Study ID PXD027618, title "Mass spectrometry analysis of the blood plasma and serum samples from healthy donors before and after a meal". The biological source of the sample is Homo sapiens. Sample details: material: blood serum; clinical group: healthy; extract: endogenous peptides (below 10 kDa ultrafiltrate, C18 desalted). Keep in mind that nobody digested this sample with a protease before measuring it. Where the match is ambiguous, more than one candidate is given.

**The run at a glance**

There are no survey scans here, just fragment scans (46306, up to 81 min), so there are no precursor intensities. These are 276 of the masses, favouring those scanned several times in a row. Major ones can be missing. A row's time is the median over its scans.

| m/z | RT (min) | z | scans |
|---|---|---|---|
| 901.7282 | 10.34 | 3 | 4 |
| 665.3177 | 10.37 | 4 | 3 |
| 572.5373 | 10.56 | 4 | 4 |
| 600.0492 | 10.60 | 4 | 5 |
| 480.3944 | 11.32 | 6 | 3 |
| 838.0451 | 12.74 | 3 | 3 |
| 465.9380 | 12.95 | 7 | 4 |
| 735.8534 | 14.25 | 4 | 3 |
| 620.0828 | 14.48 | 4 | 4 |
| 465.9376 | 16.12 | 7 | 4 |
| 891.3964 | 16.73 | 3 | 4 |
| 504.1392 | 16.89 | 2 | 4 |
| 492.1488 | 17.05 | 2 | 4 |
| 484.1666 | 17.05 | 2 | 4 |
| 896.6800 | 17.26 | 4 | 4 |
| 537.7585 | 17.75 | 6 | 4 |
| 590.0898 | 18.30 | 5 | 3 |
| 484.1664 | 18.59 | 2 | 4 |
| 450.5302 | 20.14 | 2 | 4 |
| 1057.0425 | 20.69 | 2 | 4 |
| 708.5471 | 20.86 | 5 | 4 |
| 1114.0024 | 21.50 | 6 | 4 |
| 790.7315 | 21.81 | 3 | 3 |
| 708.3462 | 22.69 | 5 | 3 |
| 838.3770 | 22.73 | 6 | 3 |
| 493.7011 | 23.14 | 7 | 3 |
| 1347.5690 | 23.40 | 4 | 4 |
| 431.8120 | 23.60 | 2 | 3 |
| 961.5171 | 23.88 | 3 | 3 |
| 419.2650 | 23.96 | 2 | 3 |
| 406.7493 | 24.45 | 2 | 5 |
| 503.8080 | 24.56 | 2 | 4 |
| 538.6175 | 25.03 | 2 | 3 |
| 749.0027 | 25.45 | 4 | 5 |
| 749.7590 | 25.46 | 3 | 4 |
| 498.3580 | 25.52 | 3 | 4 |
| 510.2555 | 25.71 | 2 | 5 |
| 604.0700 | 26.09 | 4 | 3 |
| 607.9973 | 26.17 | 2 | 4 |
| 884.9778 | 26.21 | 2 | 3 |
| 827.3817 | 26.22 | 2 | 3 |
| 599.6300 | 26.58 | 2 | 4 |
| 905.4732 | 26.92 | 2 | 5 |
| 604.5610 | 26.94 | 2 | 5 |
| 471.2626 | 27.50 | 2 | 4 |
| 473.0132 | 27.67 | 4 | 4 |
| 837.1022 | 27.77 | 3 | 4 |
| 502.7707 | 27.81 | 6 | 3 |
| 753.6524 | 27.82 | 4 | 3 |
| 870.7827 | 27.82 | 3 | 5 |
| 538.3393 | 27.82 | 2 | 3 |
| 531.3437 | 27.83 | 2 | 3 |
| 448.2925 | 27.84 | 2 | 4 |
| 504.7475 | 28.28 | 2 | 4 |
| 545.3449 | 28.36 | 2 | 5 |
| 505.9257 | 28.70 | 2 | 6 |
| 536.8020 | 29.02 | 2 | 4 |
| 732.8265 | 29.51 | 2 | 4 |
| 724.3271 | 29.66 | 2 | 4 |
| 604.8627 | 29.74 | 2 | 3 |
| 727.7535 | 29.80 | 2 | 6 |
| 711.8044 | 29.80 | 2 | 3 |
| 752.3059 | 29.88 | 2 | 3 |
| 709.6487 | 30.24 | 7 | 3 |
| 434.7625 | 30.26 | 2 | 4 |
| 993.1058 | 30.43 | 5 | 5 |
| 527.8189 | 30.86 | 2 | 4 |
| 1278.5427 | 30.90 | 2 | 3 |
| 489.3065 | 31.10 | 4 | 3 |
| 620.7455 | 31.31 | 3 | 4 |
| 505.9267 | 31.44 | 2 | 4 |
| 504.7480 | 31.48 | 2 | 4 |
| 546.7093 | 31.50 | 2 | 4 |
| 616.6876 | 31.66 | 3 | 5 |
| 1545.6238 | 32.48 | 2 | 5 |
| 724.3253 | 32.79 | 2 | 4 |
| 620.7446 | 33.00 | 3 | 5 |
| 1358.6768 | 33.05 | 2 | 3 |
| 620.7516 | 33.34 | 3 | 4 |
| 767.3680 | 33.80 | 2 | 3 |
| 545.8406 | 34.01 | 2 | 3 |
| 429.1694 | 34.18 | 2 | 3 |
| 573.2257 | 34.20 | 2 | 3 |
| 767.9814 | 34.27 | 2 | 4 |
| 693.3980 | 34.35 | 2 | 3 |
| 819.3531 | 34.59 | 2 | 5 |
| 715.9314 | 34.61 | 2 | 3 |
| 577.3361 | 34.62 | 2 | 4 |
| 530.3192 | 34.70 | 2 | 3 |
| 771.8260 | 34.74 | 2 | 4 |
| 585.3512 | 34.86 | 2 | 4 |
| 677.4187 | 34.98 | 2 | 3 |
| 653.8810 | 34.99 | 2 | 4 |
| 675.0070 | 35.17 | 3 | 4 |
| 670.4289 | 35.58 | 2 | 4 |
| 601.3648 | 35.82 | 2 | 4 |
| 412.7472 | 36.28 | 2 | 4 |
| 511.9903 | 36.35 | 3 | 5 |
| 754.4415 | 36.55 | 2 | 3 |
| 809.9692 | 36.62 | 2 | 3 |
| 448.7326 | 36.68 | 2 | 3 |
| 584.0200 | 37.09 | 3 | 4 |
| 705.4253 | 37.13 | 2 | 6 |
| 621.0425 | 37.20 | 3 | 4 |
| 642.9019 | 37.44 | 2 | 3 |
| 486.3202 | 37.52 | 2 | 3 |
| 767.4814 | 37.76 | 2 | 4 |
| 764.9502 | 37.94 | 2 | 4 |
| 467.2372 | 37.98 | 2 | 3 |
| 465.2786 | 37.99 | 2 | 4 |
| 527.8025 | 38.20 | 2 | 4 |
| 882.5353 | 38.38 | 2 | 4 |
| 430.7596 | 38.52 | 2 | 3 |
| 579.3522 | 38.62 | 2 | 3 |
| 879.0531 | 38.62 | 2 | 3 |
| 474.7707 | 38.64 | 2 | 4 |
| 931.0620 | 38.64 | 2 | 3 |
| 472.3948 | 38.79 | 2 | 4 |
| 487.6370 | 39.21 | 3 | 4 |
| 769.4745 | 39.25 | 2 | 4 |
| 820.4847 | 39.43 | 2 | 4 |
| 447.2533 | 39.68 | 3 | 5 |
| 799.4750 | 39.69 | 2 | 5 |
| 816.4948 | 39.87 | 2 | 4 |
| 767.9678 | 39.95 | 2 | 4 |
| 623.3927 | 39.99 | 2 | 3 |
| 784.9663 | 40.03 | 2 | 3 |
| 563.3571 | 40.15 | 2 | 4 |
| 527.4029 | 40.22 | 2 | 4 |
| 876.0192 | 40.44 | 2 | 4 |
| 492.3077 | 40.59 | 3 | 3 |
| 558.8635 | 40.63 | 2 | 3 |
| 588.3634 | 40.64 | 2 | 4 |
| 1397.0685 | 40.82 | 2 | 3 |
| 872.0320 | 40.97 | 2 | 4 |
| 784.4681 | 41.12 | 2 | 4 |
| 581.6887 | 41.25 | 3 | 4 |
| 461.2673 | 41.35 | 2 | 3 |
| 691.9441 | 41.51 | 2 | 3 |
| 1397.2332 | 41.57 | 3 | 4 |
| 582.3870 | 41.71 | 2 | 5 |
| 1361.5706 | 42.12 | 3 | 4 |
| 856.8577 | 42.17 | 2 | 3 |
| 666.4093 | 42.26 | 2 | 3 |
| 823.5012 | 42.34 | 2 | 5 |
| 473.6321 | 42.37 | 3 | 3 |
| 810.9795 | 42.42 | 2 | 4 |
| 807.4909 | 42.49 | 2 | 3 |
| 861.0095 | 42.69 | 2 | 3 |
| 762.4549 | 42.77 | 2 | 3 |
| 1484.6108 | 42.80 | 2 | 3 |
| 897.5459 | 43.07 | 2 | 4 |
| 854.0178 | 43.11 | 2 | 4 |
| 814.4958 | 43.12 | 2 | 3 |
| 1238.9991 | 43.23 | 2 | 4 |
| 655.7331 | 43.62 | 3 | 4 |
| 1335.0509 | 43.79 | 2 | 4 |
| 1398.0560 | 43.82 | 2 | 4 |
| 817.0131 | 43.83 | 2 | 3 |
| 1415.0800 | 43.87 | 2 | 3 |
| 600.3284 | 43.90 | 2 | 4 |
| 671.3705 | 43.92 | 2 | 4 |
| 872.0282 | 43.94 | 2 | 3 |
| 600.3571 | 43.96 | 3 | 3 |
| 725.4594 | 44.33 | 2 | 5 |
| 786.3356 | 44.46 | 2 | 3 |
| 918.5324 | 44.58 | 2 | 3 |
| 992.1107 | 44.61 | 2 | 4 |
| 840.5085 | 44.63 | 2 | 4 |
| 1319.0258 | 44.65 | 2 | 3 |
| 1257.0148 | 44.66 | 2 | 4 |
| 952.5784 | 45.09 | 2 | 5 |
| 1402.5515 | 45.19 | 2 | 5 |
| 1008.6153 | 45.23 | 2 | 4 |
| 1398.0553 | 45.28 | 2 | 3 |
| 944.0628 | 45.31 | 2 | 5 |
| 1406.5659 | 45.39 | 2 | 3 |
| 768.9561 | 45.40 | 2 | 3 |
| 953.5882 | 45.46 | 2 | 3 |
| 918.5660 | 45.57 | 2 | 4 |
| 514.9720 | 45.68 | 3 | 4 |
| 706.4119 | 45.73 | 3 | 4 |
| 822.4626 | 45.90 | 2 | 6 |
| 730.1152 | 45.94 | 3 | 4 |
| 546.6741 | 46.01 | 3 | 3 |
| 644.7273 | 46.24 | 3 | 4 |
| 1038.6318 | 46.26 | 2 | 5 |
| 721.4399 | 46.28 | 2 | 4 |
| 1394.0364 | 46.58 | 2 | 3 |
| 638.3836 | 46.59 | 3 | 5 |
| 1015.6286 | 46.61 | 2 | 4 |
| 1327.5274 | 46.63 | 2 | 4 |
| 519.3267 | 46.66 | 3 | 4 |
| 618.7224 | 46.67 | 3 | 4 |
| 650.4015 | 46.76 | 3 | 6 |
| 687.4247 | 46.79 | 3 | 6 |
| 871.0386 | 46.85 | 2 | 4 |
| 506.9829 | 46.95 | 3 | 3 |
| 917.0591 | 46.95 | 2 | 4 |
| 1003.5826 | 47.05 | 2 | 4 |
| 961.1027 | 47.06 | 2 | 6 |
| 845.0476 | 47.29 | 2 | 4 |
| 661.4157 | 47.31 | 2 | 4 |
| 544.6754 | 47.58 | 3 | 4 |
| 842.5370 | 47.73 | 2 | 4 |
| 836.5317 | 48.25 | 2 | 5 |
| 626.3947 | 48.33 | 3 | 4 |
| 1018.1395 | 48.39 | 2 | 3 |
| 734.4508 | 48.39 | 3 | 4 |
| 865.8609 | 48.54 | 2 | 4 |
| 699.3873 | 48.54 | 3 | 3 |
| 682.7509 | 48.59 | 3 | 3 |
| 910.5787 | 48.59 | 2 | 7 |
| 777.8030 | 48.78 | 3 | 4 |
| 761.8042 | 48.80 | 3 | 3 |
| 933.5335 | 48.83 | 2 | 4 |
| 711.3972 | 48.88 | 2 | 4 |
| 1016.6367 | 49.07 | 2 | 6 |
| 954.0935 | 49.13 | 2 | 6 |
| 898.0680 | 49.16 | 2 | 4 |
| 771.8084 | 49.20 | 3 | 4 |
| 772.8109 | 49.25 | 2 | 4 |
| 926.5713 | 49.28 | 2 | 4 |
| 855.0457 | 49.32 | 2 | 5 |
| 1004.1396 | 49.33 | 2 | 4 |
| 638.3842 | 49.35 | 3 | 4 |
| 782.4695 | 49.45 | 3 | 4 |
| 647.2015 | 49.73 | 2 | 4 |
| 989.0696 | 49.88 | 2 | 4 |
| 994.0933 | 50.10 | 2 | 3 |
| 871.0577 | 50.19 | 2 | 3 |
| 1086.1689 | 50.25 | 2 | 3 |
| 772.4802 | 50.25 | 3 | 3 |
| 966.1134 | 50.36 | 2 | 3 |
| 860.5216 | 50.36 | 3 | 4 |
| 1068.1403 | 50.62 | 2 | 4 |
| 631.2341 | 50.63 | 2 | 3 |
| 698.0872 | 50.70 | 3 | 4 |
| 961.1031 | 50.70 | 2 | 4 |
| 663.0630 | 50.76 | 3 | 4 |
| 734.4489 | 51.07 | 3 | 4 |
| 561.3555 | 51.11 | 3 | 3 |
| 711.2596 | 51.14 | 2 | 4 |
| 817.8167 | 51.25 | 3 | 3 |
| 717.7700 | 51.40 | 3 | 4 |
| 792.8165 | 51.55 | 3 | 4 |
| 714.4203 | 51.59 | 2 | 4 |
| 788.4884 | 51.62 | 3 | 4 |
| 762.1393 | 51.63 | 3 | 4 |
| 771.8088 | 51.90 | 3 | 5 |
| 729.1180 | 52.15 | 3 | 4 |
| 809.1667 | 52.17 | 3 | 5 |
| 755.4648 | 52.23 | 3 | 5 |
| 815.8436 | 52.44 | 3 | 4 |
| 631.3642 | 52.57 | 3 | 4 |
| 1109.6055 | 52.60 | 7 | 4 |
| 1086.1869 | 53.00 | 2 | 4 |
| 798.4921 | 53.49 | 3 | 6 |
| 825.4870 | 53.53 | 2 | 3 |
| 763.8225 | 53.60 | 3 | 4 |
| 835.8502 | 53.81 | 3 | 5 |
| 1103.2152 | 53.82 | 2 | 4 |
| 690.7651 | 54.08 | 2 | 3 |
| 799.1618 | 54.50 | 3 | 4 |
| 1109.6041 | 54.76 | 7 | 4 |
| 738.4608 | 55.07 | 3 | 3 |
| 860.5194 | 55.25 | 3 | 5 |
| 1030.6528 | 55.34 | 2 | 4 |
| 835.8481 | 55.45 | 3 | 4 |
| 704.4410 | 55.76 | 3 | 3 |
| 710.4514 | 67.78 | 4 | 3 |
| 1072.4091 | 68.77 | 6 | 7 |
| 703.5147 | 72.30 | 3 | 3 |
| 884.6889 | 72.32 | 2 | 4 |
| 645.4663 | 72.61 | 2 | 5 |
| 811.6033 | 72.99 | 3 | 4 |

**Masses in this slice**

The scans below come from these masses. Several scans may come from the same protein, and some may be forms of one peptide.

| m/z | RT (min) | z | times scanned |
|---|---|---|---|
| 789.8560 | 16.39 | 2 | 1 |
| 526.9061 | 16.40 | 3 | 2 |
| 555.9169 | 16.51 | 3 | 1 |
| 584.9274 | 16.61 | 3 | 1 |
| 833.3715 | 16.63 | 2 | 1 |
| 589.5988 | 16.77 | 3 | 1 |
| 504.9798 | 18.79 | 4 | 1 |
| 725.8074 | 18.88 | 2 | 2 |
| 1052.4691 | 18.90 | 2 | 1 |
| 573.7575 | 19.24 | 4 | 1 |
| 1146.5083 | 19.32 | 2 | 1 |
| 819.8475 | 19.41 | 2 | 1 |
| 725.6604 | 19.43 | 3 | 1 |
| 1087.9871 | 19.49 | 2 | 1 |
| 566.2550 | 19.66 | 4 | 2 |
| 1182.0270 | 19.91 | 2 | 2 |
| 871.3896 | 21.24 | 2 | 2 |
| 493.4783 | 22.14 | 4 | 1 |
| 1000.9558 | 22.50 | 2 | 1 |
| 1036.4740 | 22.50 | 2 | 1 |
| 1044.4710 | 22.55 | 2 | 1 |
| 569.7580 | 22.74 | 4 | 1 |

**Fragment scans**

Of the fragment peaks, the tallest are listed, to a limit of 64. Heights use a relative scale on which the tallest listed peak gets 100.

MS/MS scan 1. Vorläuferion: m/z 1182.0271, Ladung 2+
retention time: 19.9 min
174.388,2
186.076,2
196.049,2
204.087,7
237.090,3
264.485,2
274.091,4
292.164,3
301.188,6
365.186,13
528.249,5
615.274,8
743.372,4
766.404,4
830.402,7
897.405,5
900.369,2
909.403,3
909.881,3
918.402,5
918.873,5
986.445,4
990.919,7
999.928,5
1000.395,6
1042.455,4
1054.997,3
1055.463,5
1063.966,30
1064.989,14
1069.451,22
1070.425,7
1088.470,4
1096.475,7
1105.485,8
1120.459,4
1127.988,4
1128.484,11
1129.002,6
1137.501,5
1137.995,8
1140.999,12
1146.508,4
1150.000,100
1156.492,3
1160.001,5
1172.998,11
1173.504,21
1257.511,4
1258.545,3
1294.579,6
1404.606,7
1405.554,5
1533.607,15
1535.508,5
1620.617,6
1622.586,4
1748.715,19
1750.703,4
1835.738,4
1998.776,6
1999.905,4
What each peak is:
237.090,y2
365.186,y3
528.249,y4
615.274,y5
743.372,y6
830.402,y7
1294.579,y11
897.405,b8
1069.451,b10
1156.492,b11
1257.511,b12
1404.606,b13
1533.607,b14
1620.617,b15
1748.715,b16
1835.738,b17
918.402,b17^2+
1998.776,b18
999.928,b18^2+
1063.966,b19^2+
1137.501,b20^2+
301.188,y3-CH4SO
766.404,y7-CH4SO
1088.470,y9-H2O
909.403,b17-H2O^2+
909.881,b17-NH3^2+
990.919,b18-H2O^2+
1054.997,b19-H2O^2+
1055.463,b19-NH3^2+
1128.484,b20-H2O^2+
1129.002,b20-NH3^2+
1172.998,p-H2O^2+
1173.504,p-NH3^2+
292.164,internal YK
1137.995,b20^2+ isotope
Candidates, best first:
  TSSTSYNRGDSTFESKSYKM[Oxidation]A - 99%
Protein: Fibrinogen alpha chain (FGA, P02671)

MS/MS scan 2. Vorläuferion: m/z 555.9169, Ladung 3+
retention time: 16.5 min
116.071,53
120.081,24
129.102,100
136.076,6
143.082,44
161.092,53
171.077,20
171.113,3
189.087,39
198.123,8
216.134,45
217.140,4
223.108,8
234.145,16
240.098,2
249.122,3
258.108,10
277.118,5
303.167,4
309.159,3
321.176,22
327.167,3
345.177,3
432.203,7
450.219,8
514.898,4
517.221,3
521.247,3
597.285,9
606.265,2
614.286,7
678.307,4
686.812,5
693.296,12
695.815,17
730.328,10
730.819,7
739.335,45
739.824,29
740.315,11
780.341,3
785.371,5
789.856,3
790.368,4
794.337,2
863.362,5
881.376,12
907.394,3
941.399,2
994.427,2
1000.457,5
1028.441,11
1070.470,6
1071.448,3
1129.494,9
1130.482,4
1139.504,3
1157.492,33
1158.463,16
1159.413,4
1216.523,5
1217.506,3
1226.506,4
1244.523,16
What each peak is:
234.145,y2
321.176,y3
161.092,y3^2+
450.219,y4
597.285,y5
785.371,y7
614.286,y11^2+
695.815,y12^2+
739.335,y13^2+
789.856,y14^2+
189.087,b2
881.376,b8
1216.523,b11
216.134,y2-H2O
303.167,y3-H2O
432.203,y4-H2O
686.812,y12-H2O^2+
730.328,y13-H2O^2+
730.819,y13-NH3^2+
171.077,b2-H2O
258.108,b3-H2O
863.362,b8-H2O
249.122,internal TF
277.118,internal FE
327.167,internal ESK-H2O
345.177,internal ESK
521.247,internal SYNR
120.081,imm. F
136.076,imm. Y
217.140,y2-H2O isotope
739.824,y13^2+ isotope
740.315,y13^2+ 2nd isotope
790.368,y14^2+ isotope
1217.506,b11 isotope
Candidates, best first:
  STSYNRGDSTFESKS - 99%
Protein: Fibrinogen alpha chain (FGA, P02671)

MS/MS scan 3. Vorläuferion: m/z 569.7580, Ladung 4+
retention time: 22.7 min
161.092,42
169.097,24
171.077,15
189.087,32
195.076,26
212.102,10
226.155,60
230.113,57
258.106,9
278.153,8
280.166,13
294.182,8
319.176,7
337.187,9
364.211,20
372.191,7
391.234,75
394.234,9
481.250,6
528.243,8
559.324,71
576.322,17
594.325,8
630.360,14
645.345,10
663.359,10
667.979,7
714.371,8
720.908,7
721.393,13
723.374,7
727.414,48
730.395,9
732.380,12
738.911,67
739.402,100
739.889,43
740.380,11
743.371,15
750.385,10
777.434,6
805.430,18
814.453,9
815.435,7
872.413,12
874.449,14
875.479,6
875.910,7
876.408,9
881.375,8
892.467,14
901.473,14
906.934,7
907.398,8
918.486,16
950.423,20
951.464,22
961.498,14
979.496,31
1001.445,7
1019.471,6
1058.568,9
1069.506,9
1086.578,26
Compared with scan 1, the neutral mass is about 87.04 Da lighter. Moved by the same mass: that scan's y3 to 278.153 (y2 here), y5 to 528.243 (y4 here), y7 to 743.371 (y6 here).
What each peak is:
278.153,y2
528.243,y4
743.371,y6
372.191,y6^2+
872.413,y7
1019.471,y8
950.423,y16^2+
189.087,b2
1001.445,y8-H2O
171.077,b2-H2O
258.106,b3-H2O
161.092,a2
Candidates, best first:
  TSSTSYNRGDSTFESKSYKM - 90%
Protein: Fibrinogen alpha chain (FGA, P02671)
Likely also present: TQPRGPPASSPAPAPKF (3+, m/z 569.31): b2 230.113, y2 294.182, y3 391.234, y5 559.324, y6 630.360, y7 727.414, b8 805.430, b9 892.467, y9 901.473, b10 979.496

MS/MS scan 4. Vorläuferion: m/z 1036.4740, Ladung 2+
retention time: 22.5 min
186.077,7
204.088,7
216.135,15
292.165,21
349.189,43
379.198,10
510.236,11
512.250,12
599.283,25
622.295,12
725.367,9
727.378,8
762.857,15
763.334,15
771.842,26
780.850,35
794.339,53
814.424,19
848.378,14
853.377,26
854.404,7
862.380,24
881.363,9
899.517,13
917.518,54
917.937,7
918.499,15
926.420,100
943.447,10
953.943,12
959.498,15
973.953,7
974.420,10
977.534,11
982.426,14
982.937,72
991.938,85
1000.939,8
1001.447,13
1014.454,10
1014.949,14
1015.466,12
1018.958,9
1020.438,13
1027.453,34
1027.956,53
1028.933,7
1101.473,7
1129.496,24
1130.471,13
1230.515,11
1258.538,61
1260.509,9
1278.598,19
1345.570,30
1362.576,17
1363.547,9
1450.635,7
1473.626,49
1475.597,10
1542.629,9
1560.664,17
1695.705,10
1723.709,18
What each peak is:
349.189,y3
512.250,y4
599.283,y5
727.378,y6
814.424,y7
943.447,y8
1278.598,y11
1450.635,y13
622.295,b5
794.339,b7
881.363,b8
982.426,b9
1129.496,b10
1258.538,b11
1345.570,b12
1473.626,b13
1560.664,b14
780.850,b14^2+
1723.709,b15
862.380,b15^2+
926.420,b16^2+
991.938,b17^2+
1542.629,b14-H2O
771.842,b14-H2O^2+
853.377,b15-H2O^2+
917.937,b16-NH3^2+
982.937,b17-H2O^2+
1027.453,p-H2O^2+
1027.956,p-NH3^2+
216.135,internal SK
292.165,internal YK
379.198,internal KSY
510.236,internal SYKM
Candidates, best first:
  TSYNRGDSTFESKSYKMA - 99%
Protein: Fibrinogen alpha chain (FGA, P02671)

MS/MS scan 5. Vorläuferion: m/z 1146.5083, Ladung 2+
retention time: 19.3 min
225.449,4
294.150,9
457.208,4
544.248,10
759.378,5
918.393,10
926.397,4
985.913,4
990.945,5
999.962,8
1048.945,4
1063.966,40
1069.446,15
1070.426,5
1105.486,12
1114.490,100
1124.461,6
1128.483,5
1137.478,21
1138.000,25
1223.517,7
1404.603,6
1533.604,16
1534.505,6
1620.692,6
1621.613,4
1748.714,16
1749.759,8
Relative to scan 3, the neutral mass is about 16.00 Da heavier. Shifted by that mass: scan 3's y2 to 294.150, y4 to 544.248, y6 to 759.378.
What each peak is:
294.150,y2
457.208,y3
544.248,y4
759.378,y6
1223.517,y10
1069.446,b10
1404.603,b13
1533.604,b14
1620.692,b15
1748.714,b16
918.393,b17^2+
999.962,b18^2+
1063.966,b19^2+
990.945,b18-H2O^2+
1114.490,p-CH4SO^2+
1137.478,p-H2O^2+
1138.000,p-NH3^2+
Candidates, best first:
  TSSTSYNRGDSTFESKSYKM[Oxidation] - 90%
Protein: Fibrinogen alpha chain (FGA, P02671)

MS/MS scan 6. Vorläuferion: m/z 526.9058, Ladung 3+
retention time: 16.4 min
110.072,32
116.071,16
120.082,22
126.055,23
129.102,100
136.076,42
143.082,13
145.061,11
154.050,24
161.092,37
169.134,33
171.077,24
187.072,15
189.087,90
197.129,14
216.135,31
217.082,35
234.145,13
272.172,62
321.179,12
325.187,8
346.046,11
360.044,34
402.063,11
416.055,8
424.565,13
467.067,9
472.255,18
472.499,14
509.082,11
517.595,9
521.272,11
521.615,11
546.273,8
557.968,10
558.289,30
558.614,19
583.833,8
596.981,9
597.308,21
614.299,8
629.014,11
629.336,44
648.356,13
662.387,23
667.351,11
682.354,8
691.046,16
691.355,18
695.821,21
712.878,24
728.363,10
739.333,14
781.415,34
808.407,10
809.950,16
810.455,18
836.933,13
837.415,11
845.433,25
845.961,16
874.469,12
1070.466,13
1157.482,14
Against scan 2, the neutral mass is about 87.03 Da lighter. Shared peaks include scan 2's y2, y3, y3^2+, y11^2+, y12^2+ and y13^2+.
What each peak is:
234.145,y2
321.179,y3
161.092,y3^2+
614.299,y11^2+
695.821,y12^2+
739.333,y13^2+
189.087,b2
216.135,y2-H2O
171.077,b2-H2O
120.082,imm. F
136.076,imm. Y
Candidates, best first:
  TSYNRGDSTFESKS - 90%
Protein: Fibrinogen alpha chain (FGA, P02671)

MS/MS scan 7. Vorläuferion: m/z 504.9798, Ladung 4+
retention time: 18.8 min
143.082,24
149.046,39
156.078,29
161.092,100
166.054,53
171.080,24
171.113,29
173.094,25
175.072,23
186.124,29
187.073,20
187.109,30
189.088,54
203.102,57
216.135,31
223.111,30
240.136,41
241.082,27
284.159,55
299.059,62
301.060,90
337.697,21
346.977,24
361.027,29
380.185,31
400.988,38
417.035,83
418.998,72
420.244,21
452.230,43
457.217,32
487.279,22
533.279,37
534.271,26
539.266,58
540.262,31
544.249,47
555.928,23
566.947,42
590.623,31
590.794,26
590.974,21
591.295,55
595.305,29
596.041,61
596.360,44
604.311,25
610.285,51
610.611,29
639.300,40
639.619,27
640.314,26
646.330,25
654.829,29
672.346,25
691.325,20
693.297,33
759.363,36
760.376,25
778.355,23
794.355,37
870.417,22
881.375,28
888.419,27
Compared with scan 5, the neutral mass is about 275.11 Da lighter. The peaks in common include scan 5's y3, y4 and y6.
What each peak is:
166.054,y1
457.217,y3
544.249,y4
672.346,y5
759.363,y6
380.185,y6^2+
888.419,y7
555.928,y14^3+
610.285,y15^3+
639.300,y16^3+
189.088,b2
794.355,b7
881.375,b8
870.417,y7-H2O
171.080,b2-H2O
161.092,a2
610.611,y15^3+ isotope
760.376,y6 isotope
Candidates, best first:
  TSYNRGDSTFESKSYKM[Oxidation] - 99%
Protein: Fibrinogen alpha chain (FGA, P02671)

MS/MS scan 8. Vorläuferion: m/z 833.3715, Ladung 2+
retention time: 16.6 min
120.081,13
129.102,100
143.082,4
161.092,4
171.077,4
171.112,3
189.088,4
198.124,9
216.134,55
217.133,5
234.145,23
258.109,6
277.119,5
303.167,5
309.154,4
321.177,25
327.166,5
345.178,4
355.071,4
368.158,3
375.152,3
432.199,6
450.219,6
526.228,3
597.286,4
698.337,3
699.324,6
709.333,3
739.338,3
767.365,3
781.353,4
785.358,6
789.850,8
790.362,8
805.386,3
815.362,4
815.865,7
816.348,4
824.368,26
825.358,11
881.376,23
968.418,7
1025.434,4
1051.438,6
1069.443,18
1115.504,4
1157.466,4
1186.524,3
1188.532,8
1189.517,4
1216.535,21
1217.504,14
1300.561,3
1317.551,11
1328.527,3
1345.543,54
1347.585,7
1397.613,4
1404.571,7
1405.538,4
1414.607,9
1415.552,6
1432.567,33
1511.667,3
Same neutral mass as scan 2, at another charge and at about the same time. The peaks in common include that scan's b11, y2, y3, y4, y5, y7, y13^2+ and y14^2+.
What each peak is:
234.145,y2
321.177,y3
450.219,y4
597.286,y5
698.337,y6
785.358,y7
739.338,y13^2+
789.850,y14^2+
189.088,b2
709.333,b6
881.376,b8
968.418,b9
1069.443,b10
1216.535,b11
1345.543,b12
1432.567,b13
216.134,y2-H2O
303.167,y3-H2O
432.199,y4-H2O
767.365,y7-H2O
781.353,y14-NH3^2+
171.077,b2-H2O
258.109,b3-H2O
375.152,b7-NH3^2+
1051.438,b10-H2O
526.228,b10-H2O^2+
1328.527,b12-NH3
1414.607,b13-H2O
1415.552,b13-NH3
161.092,a2
1188.532,a11
824.368,p-H2O^2+
277.119,internal FE
327.166,internal ESK-H2O
345.178,internal ESK
120.081,imm. F
790.362,y14^2+ isotope
1189.517,a11 isotope
Candidates, best first:
  STSYNRGDSTFESKS - 99%
Protein: Fibrinogen alpha chain (FGA, P02671)

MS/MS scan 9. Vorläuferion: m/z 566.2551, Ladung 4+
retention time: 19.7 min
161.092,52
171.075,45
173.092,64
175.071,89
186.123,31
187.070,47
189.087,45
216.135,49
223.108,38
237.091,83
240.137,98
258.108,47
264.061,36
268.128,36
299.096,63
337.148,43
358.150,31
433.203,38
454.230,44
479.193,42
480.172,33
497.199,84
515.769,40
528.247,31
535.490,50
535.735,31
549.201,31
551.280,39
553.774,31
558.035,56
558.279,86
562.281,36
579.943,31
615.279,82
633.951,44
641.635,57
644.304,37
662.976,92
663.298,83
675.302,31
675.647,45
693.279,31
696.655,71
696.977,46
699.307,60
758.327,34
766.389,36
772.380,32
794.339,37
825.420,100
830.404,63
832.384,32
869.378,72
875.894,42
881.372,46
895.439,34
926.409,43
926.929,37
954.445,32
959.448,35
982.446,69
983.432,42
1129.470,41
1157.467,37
Against scan 1, this peptide measures about 101.05 Da lighter. Recurring here: scan 1's y2, y4, y5 and y7.
What each peak is:
237.091,y2
528.247,y4
615.279,y5
830.404,y7
959.448,y8
553.774,y9^2+
633.951,y16^3+
662.976,y17^3+
696.655,y18^3+
175.071,b2
173.092,y2-CH4SO
551.280,y5-CH4SO
895.439,y8-CH4SO
258.108,b3-H2O
696.977,y18^3+ isotope
Candidates, best first:
  SSTSYNRGDSTFESKSYKM[Oxidation]A - 90%
Protein: Fibrinogen alpha chain (FGA, P02671)

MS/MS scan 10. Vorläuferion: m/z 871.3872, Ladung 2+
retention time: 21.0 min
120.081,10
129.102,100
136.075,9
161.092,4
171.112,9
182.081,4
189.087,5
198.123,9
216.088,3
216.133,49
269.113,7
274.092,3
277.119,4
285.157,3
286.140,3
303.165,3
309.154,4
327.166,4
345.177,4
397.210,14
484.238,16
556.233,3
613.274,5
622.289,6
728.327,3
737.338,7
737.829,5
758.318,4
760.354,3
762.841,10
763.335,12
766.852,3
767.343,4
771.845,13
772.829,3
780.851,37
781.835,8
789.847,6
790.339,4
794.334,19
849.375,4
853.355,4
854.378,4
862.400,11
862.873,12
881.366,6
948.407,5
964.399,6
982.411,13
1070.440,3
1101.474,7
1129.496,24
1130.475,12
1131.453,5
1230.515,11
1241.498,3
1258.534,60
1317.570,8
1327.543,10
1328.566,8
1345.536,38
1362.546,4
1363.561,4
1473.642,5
Compared with scan 6, the neutral mass is about 163.06 Da heavier. Shared peaks include scan 6's b2. Moved by the same mass: scan 6's y2 to 397.210 (y3 here), y3 to 484.238 (y4 here).
What each peak is:
182.081,y1
269.113,y2
397.210,y3
484.238,y4
613.274,y5
760.354,y6
948.407,y8
189.087,b2
622.289,b5
794.334,b7
881.366,b8
982.411,b9
1129.496,b10
1258.534,b11
1345.536,b12
1473.642,b13
737.338,b13^2+
780.851,b14^2+
964.399,b9-H2O
556.233,b10-H2O^2+
1241.498,b11-NH3
1327.543,b12-H2O
1328.566,b12-NH3
728.327,b13-H2O^2+
771.845,b14-H2O^2+
161.092,a2
1317.570,a12
862.400,p-H2O^2+
862.873,p-NH3^2+
198.123,internal SK-H2O
216.133,internal SK
277.119,internal FE
285.157,internal SKS-H2O
303.165,internal SKS
327.166,internal ESK-H2O
345.177,internal ESK
120.081,imm. F
136.075,imm. Y
737.829,b13^2+ isotope
Candidates, best first:
  TSYNRGDSTFESKSY - 99%
Protein: Fibrinogen alpha chain (FGA, P02671)

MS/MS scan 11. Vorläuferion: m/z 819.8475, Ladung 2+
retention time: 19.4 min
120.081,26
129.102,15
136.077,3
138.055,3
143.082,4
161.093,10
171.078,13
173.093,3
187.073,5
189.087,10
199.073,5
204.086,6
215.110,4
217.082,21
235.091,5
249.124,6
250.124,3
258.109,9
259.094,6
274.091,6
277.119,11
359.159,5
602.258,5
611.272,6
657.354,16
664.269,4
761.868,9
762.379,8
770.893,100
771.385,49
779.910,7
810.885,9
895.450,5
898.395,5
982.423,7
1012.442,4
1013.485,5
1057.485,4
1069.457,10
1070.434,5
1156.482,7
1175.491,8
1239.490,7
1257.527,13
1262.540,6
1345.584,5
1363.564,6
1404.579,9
Compared with scan 1, the neutral mass is about 724.36 Da lighter. Shared peaks include scan 1's b10, b11, b12 and b13.
What each peak is:
235.091,y2
898.395,y8
1012.442,y9
1175.491,y10
1262.540,y11
1363.564,y12
189.087,b2
1069.457,b10
1156.482,b11
1257.527,b12
1404.579,b13
217.082,y2-H2O
1345.584,y12-H2O
171.078,b2-H2O
258.109,b3-H2O
359.159,b4-H2O
1239.490,b12-H2O
161.093,a2
120.081,imm. F
136.077,imm. Y
Candidates, best first:
  TSSTSYNRGDSTFES - 99%
Protein: Fibrinogen alpha chain (FGA, P02671)

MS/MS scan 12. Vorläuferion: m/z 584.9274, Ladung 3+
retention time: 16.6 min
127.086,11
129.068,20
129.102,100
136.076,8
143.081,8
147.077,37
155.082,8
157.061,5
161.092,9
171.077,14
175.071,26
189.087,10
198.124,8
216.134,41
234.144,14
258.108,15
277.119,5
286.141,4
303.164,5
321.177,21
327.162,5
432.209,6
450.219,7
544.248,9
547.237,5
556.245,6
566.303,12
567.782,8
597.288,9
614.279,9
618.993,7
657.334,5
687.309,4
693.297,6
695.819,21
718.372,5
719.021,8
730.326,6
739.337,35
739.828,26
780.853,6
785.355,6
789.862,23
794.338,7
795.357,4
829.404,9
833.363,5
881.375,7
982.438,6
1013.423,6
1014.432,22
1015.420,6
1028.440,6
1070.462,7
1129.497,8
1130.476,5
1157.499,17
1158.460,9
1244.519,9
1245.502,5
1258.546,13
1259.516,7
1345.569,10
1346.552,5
Against scan 2, the neutral mass is about 87.03 Da heavier. The peaks in common include scan 2's y3^2+, y4, y5, y7, y11^2+, y12^2+, y13^2+ and y14^2+.
What each peak is:
234.144,y2
321.177,y3
161.092,y3^2+
450.219,y4
597.288,y5
785.355,y7
614.279,y11^2+
695.819,y12^2+
739.337,y13^2+
789.862,y14^2+
833.363,y15^2+
175.071,b2
216.134,y2-H2O
303.164,y3-H2O
432.209,y4-H2O
687.309,y12-NH3^2+
730.326,y13-H2O^2+
780.853,y14-H2O^2+
157.061,b2-H2O
258.108,b3-H2O
147.077,a2
171.077,internal ST-H2O
189.087,internal ST
277.119,internal FE
136.076,imm. Y
739.828,y13^2+ isotope
Candidates, best first:
  SSTSYNRGDSTFESKS - 99%
Protein: Fibrinogen alpha chain (FGA, P02671)

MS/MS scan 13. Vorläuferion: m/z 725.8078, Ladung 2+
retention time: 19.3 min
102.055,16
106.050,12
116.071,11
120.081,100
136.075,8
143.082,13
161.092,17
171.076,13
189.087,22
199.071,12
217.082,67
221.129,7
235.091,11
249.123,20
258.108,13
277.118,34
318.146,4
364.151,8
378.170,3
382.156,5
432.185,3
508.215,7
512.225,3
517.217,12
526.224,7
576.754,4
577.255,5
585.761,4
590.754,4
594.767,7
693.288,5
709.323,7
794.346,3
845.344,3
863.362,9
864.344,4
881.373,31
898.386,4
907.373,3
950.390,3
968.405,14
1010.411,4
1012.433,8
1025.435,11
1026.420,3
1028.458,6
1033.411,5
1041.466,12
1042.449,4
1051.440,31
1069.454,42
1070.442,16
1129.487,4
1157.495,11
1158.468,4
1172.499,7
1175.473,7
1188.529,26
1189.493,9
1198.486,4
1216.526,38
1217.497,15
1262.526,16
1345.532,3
Against scan 11, the neutral mass is about 188.08 Da lighter. Shared peaks include that scan's y2, y8, y9 and y11. Shifted by that mass: scan 11's b10 to 881.373 (b8 here), b11 to 968.405 (b9 here), b12 to 1069.454 (b10 here), b13 to 1216.526 (b11 here).
What each peak is:
106.050,y1
235.091,y2
382.156,y3
898.386,y8
1012.433,y9
1262.526,y11
189.087,b2
709.323,b6
881.373,b8
968.405,b9
1069.454,b10
1216.526,b11
217.082,y2-H2O
364.151,y3-H2O
1157.495,y10-H2O
1158.468,y10-NH3
171.076,b2-H2O
258.108,b3-H2O
863.362,b8-H2O
864.344,b8-NH3
432.185,b8-H2O^2+
950.390,b9-H2O
1051.440,b10-H2O
526.224,b10-H2O^2+
161.092,a2
1041.466,a10
1188.529,a11
221.129,internal TF-CO
249.123,internal TF
277.118,internal FE
378.170,internal TFE
102.055,imm. E
120.081,imm. F
136.075,imm. Y
1070.442,b10 isotope
Candidates, best first:
  STSYNRGDSTFES - 99%
Protein: Fibrinogen alpha chain (FGA, P02671)

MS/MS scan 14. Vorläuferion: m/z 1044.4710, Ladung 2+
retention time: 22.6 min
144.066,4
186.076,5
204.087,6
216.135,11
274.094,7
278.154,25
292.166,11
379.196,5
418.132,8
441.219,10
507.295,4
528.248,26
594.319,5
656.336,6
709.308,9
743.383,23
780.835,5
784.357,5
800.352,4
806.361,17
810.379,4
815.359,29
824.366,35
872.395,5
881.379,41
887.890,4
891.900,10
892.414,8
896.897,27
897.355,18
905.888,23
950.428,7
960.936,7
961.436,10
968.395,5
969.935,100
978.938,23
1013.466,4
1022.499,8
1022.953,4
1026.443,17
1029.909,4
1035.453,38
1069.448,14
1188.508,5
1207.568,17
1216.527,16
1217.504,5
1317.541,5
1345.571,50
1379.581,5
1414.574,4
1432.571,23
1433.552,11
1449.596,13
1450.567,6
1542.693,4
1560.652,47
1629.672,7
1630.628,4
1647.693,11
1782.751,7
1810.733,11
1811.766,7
Compared with scan 3, this peptide measures about 188.08 Da lighter. Recurring here: scan 3's y2, y4, y6, y7 and y16^2+.
What each peak is:
278.154,y2
441.219,y3
528.248,y4
656.336,y5
743.383,y6
872.395,y7
1207.568,y10
1379.581,y12
950.428,y16^2+
709.308,b6
881.379,b8
968.395,b9
1069.448,b10
1216.527,b11
1345.571,b12
1432.571,b13
1560.652,b14
780.835,b14^2+
1647.693,b15
824.366,b15^2+
1810.733,b16
905.888,b16^2+
969.935,b17^2+
1414.574,b13-H2O
1542.693,b14-H2O
1629.672,b15-H2O
1630.628,b15-NH3
815.359,b15-H2O^2+
896.897,b16-H2O^2+
897.355,b16-NH3^2+
960.936,b17-H2O^2+
961.436,b17-NH3^2+
1188.508,a11
1317.541,a12
1035.453,p-H2O^2+
216.135,internal SK
292.166,internal YK
379.196,internal KSY
507.295,internal KSYK
1433.552,b13 isotope
1811.766,b16 isotope
Candidates, best first:
  STSYNRGDSTFESKSYKM - 99%
Protein: Fibrinogen alpha chain (FGA, P02671)

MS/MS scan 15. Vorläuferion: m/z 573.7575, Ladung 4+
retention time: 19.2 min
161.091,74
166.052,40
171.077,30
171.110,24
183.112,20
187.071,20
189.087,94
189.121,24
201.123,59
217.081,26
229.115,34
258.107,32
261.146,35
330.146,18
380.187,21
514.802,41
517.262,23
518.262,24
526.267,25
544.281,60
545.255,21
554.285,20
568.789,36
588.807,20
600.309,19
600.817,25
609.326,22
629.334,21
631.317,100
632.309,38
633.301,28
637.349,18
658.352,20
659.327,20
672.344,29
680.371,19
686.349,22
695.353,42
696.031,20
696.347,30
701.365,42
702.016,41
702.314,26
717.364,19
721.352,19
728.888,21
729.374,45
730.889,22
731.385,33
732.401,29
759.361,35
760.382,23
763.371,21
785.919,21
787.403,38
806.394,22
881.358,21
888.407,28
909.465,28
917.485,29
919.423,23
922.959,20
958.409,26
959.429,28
Against scan 3, the neutral mass is about 16.00 Da heavier. Recurring here: that scan's b2. Moved by the same mass, divided by the ion's charge: scan 3's y6 to 759.361, y6^2+ to 380.187, y7 to 888.407, y16^2+ to 958.409.
What each peak is:
166.052,y1
229.115,y3^2+
672.344,y5
759.361,y6
380.187,y6^2+
888.407,y7
518.262,y8^2+
568.789,y9^2+
958.409,y16^2+
189.087,b2
171.077,b2-H2O
258.107,b3-H2O
161.091,a2
Candidates, best first:
  TSSTSYNRGDSTFESKSYKM[Oxidation] - 90%
Protein: Fibrinogen alpha chain (FGA, P02671)

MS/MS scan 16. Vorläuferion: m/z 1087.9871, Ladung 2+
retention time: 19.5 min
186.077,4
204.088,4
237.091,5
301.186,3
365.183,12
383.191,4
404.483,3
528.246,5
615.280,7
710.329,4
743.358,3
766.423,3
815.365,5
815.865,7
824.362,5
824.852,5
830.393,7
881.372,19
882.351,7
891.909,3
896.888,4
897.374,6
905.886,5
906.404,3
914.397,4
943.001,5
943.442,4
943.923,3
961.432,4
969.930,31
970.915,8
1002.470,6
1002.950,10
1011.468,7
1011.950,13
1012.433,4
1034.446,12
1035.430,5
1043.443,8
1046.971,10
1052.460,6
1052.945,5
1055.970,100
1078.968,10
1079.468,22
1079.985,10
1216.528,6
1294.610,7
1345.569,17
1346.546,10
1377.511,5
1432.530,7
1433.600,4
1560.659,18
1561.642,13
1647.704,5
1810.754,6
Compared with scan 9, the neutral mass is about 87.03 Da lighter. The peaks in common include scan 9's y2, y4, y5 and y7.
What each peak is:
237.091,y2
365.183,y3
528.246,y4
615.280,y5
743.358,y6
830.393,y7
1294.610,y11
881.372,b8
1216.528,b11
1345.569,b12
1560.659,b14
1647.704,b15
824.362,b15^2+
1810.754,b16
905.886,b16^2+
969.930,b17^2+
1043.443,b18^2+
301.186,y3-CH4SO
1035.430,y18-H2O^2+
1052.460,b10-NH3
815.365,b15-H2O^2+
815.865,b15-NH3^2+
896.888,b16-H2O^2+
897.374,b16-NH3^2+
961.432,b17-NH3^2+
1034.446,b18-H2O^2+
1055.970,p-CH4SO^2+
1078.968,p-H2O^2+
1079.468,p-NH3^2+
824.852,b15^2+ isotope
1079.985,p-NH3^2+ isotope
1561.642,b14 isotope
Candidates, best first:
  STSYNRGDSTFESKSYKM[Oxidation]A - 99%
Protein: Fibrinogen alpha chain (FGA, P02671)

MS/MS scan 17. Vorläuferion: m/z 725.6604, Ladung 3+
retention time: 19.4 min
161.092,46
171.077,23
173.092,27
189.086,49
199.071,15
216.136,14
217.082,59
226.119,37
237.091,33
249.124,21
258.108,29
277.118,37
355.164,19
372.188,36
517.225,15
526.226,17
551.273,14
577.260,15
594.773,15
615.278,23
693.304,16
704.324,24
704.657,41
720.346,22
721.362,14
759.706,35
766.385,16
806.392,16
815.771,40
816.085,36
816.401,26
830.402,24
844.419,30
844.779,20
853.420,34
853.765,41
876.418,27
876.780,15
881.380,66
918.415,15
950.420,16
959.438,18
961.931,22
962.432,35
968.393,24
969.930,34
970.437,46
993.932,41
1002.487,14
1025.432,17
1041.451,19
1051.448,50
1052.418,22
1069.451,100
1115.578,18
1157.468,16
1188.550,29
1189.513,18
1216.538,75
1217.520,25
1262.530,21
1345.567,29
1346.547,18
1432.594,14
The same neutral mass as scan 16, at another charge and at about the same time. The peaks in common include that scan's b8, b11, b12, b17^2+, y2, y5 and y7.
What each peak is:
237.091,y2
615.278,y5
372.188,y6^2+
830.402,y7
959.438,y8
950.420,y16^2+
993.932,y17^2+
189.086,b2
355.164,b6^2+
881.380,b8
968.393,b9
1069.451,b10
1216.538,b11
1345.567,b12
1432.594,b13
969.930,b17^2+
173.092,y2-CH4SO
551.273,y5-CH4SO
1189.513,y10-H2O
918.415,y16-CH4SO^2+
961.931,y17-CH4SO^2+
171.077,b2-H2O
258.108,b3-H2O
1051.448,b10-H2O
1052.418,b10-NH3
526.226,b10-H2O^2+
161.092,a2
1041.451,a10
704.324,p-CH4SO^3+
199.071,internal ES-H2O
216.136,internal SK
217.082,internal ES
249.124,internal TF
277.118,internal FE
704.657,p-CH4SO^3+ isotope
962.432,y17-CH4SO^2+ isotope
970.437,b17^2+ isotope
Candidates, best first:
  STSYNRGDSTFESKSYKM[Oxidation]A - 99%
Protein: Fibrinogen alpha chain (FGA, P02671)

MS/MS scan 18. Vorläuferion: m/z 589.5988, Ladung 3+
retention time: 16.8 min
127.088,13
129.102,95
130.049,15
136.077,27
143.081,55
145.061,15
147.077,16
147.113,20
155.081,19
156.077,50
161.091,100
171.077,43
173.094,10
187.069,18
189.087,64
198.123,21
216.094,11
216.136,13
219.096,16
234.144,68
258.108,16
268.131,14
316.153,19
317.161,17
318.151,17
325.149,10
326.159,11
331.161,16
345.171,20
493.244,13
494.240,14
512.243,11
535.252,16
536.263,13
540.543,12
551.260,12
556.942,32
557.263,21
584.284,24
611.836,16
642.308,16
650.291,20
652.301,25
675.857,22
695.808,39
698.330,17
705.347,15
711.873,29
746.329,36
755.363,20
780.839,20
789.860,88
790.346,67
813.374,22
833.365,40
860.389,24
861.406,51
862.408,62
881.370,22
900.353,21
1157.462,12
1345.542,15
Relative to scan 3, this peptide measures about 509.23 Da lighter. The peaks in common include scan 3's b2. Moved by the same mass, divided by the ion's charge: that scan's y6 to 234.144 (y2 here), y16^2+ to 695.808 (y12^2+ here).
What each peak is:
147.113,y1
234.144,y2
698.330,y6
813.374,y7
652.301,y11^2+
695.808,y12^2+
746.329,y13^2+
789.860,y14^2+
833.365,y15^2+
189.087,b2
129.102,y1-H2O
216.136,y2-H2O
345.171,y3-H2O
173.094,y3-H2O^2+
493.244,y4-NH3
780.839,y14-H2O^2+
171.077,b2-H2O
258.108,b3-H2O
161.091,a2
136.077,imm. Y
Candidates, best first:
  TSSTSYNRGDSTFESK - 99%
Protein: Fibrinogen alpha chain (FGA, P02671)

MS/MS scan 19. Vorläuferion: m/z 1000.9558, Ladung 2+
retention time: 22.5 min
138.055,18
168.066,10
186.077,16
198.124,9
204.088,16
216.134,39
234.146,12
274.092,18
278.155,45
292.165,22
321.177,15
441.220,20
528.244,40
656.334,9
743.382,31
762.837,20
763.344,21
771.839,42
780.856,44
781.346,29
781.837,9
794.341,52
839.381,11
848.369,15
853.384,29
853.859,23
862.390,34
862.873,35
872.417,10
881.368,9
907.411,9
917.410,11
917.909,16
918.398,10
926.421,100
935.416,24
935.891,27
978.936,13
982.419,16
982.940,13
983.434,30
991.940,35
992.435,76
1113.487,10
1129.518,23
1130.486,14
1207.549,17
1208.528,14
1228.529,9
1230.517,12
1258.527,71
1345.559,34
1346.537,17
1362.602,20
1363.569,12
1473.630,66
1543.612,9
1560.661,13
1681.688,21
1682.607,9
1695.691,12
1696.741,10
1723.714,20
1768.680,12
Compared with scan 7, this peptide measures about 15.99 Da lighter. Recurring here: scan 7's b7 and b8. Shifted by that mass: scan 7's y3 to 441.220, y4 to 528.244, y6 to 743.382, y7 to 872.417.
What each peak is:
278.155,y2
441.220,y3
528.244,y4
656.334,y5
743.382,y6
872.417,y7
1207.549,y10
794.341,b7
881.368,b8
982.419,b9
1129.518,b10
1258.527,b11
1345.559,b12
1473.630,b13
1560.661,b14
780.856,b14^2+
1723.714,b15
862.390,b15^2+
926.421,b16^2+
1362.602,y12-NH3
1543.612,b14-NH3
771.839,b14-H2O^2+
853.384,b15-H2O^2+
853.859,b15-NH3^2+
917.410,b16-H2O^2+
917.909,b16-NH3^2+
1230.517,a11
991.940,p-H2O^2+
992.435,p-NH3^2+
198.124,internal SK-H2O
216.134,internal SK
292.165,internal YK
781.346,b14^2+ isotope
781.837,b14^2+ 2nd isotope
918.398,b16-NH3^2+ isotope
Candidates, best first:
  TSYNRGDSTFESKSYKM - 99%
Protein: Fibrinogen alpha chain (FGA, P02671)

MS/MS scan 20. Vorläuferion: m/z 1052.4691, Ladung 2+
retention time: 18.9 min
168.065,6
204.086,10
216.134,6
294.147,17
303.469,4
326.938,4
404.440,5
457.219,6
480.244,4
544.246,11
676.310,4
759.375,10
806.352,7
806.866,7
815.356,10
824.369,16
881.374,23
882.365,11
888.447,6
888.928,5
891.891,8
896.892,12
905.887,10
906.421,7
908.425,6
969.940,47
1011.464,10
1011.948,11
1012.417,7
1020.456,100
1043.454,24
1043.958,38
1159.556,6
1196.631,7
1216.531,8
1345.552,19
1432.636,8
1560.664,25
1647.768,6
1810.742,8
Relative to scan 14, this peptide measures about 16.00 Da heavier. Shared peaks include that scan's b8, b11, b12, b14, b15^2+, b16, b16^2+ and b17^2+. Shifted by that mass: that scan's y2 to 294.147, y3 to 457.219, y4 to 544.246, y6 to 759.375.
What each peak is:
294.147,y2
457.219,y3
544.246,y4
759.375,y6
888.447,y7
881.374,b8
1216.531,b11
1345.552,b12
1432.636,b13
1560.664,b14
1647.768,b15
824.369,b15^2+
1810.742,b16
905.887,b16^2+
969.940,b17^2+
480.244,y4-CH4SO
1159.556,y10-CH4SO
906.421,y15-NH3^2+
815.356,b15-H2O^2+
896.892,b16-H2O^2+
1043.454,p-H2O^2+
1043.958,p-NH3^2+
216.134,internal SK
882.365,b8 isotope
Candidates, best first:
  STSYNRGDSTFESKSYKM[Oxidation] - 90%
Protein: Fibrinogen alpha chain (FGA, P02671)

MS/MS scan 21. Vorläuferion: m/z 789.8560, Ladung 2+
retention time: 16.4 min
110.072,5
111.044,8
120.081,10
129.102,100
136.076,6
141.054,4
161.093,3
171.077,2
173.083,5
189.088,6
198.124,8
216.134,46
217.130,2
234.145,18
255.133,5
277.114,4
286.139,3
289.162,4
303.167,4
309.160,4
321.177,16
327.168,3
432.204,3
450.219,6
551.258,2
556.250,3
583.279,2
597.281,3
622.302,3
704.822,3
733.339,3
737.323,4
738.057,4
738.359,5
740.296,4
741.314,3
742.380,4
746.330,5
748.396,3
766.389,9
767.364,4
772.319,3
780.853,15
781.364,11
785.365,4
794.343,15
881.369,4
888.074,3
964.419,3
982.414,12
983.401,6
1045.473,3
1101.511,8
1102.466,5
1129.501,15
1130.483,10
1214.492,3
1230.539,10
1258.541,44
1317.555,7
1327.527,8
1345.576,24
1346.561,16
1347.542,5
The same neutral mass as scan 6, at another charge and at about the same time. The peaks in common include that scan's b2, y2 and y3.
What each peak is:
234.145,y2
321.177,y3
450.219,y4
597.281,y5
785.365,y7
189.088,b2
622.302,b5
794.343,b7
881.369,b8
982.414,b9
1129.501,b10
1258.541,b11
1345.576,b12
737.323,b13^2+
216.134,y2-H2O
303.167,y3-H2O
432.204,y4-H2O
767.364,y7-H2O
171.077,b2-H2O
964.419,b9-H2O
556.250,b10-H2O^2+
1327.527,b12-H2O
161.093,a2
1101.511,a10
1230.539,a11
1317.555,a12
780.853,p-H2O^2+
781.364,p-NH3^2+
277.114,internal FE
120.081,imm. F
136.076,imm. Y
983.401,b9 isotope
1346.561,b12 isotope
Candidates, best first:
  TSYNRGDSTFESKS - 99%
Protein: Fibrinogen alpha chain (FGA, P02671)

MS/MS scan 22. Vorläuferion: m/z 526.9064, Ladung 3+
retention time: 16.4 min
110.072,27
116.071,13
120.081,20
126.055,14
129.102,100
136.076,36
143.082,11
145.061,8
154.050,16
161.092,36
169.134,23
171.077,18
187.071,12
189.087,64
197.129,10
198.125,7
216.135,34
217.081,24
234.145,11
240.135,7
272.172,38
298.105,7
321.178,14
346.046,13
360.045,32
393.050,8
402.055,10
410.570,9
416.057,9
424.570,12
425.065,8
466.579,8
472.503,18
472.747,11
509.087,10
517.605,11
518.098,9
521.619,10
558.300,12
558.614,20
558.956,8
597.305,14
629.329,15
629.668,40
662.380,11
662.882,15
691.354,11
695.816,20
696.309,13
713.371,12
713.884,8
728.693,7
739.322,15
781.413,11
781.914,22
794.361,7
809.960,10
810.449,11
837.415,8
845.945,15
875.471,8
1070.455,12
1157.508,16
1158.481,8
The same neutral mass as scan 21, in a different charge state and at about the same time. Recurring here: scan 21's b2, y2 and y3.
What each peak is:
234.145,y2
321.178,y3
161.092,y3^2+
695.816,y12^2+
189.087,b2
216.135,y2-H2O
171.077,b2-H2O
120.081,imm. F
136.076,imm. Y
696.309,y12^2+ isotope
Candidates, best first:
  TSYNRGDSTFESKS - 90%
Protein: Fibrinogen alpha chain (FGA, P02671)

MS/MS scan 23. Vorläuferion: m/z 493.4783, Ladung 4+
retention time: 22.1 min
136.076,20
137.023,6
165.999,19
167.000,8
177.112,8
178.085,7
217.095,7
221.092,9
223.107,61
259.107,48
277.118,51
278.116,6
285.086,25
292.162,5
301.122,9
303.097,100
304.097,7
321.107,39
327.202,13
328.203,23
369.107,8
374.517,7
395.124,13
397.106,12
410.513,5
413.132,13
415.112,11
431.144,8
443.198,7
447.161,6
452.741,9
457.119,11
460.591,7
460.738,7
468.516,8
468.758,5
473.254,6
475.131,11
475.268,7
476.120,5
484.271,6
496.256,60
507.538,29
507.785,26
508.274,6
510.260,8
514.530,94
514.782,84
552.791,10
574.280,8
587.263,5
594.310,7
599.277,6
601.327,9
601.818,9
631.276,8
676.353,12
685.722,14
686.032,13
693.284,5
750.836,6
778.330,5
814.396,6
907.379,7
What each peak is:
221.092,y2
599.277,y5
814.396,y7
693.284,b6
631.276,y11-NH3^2+
223.107,a2
136.076,imm. Y
Candidates, best first:
  SYNRGDSTFESKSYKMA - 90%
Protein: Fibrinogen alpha chain (FGA, P02671)

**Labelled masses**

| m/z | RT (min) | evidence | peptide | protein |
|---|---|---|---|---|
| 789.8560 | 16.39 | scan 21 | TSYNRGDSTFESKS | FGA |
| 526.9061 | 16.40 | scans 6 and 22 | TSYNRGDSTFESKS | FGA |
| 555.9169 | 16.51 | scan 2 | STSYNRGDSTFESKS | FGA |
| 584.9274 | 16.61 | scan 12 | SSTSYNRGDSTFESKS | FGA |
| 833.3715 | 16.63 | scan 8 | STSYNRGDSTFESKS | FGA |
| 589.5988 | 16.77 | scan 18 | TSSTSYNRGDSTFESK | FGA |
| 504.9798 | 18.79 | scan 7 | TSYNRGDSTFESKSYKM[Oxidation] | FGA |
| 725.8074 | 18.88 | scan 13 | STSYNRGDSTFES | FGA |
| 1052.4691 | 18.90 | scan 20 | STSYNRGDSTFESKSYKM[Oxidation] | FGA |
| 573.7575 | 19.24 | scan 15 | TSSTSYNRGDSTFESKSYKM[Oxidation] | FGA |
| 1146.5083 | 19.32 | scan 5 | TSSTSYNRGDSTFESKSYKM[Oxidation] | FGA |
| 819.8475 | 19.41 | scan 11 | TSSTSYNRGDSTFES | FGA |
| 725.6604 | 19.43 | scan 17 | STSYNRGDSTFESKSYKM[Oxidation]A | FGA |
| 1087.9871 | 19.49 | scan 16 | STSYNRGDSTFESKSYKM[Oxidation]A | FGA |
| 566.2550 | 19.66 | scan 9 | SSTSYNRGDSTFESKSYKM[Oxidation]A | FGA |
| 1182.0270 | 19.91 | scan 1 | TSSTSYNRGDSTFESKSYKM[Oxidation]A | FGA |
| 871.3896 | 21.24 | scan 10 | TSYNRGDSTFESKSY | FGA |
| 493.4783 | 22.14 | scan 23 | SYNRGDSTFESKSYKMA | FGA |
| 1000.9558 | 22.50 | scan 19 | TSYNRGDSTFESKSYKM | FGA |
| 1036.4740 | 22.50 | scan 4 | TSYNRGDSTFESKSYKMA | FGA |
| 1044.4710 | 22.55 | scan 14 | STSYNRGDSTFESKSYKM | FGA |
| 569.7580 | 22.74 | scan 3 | TSSTSYNRGDSTFESKSYKM | FGA |

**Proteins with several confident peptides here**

- Scans 1, 2, 3, 4, 5, 6, 7, 8, 9, 10, 11, 12, 13, 14, 15, 16, 17, 18, 19, 20, 21, 22 and 23: 15 peptides of Fibrinogen alpha chain (FGA, P02671). These scans cover residues 584-604 of its 866 residues.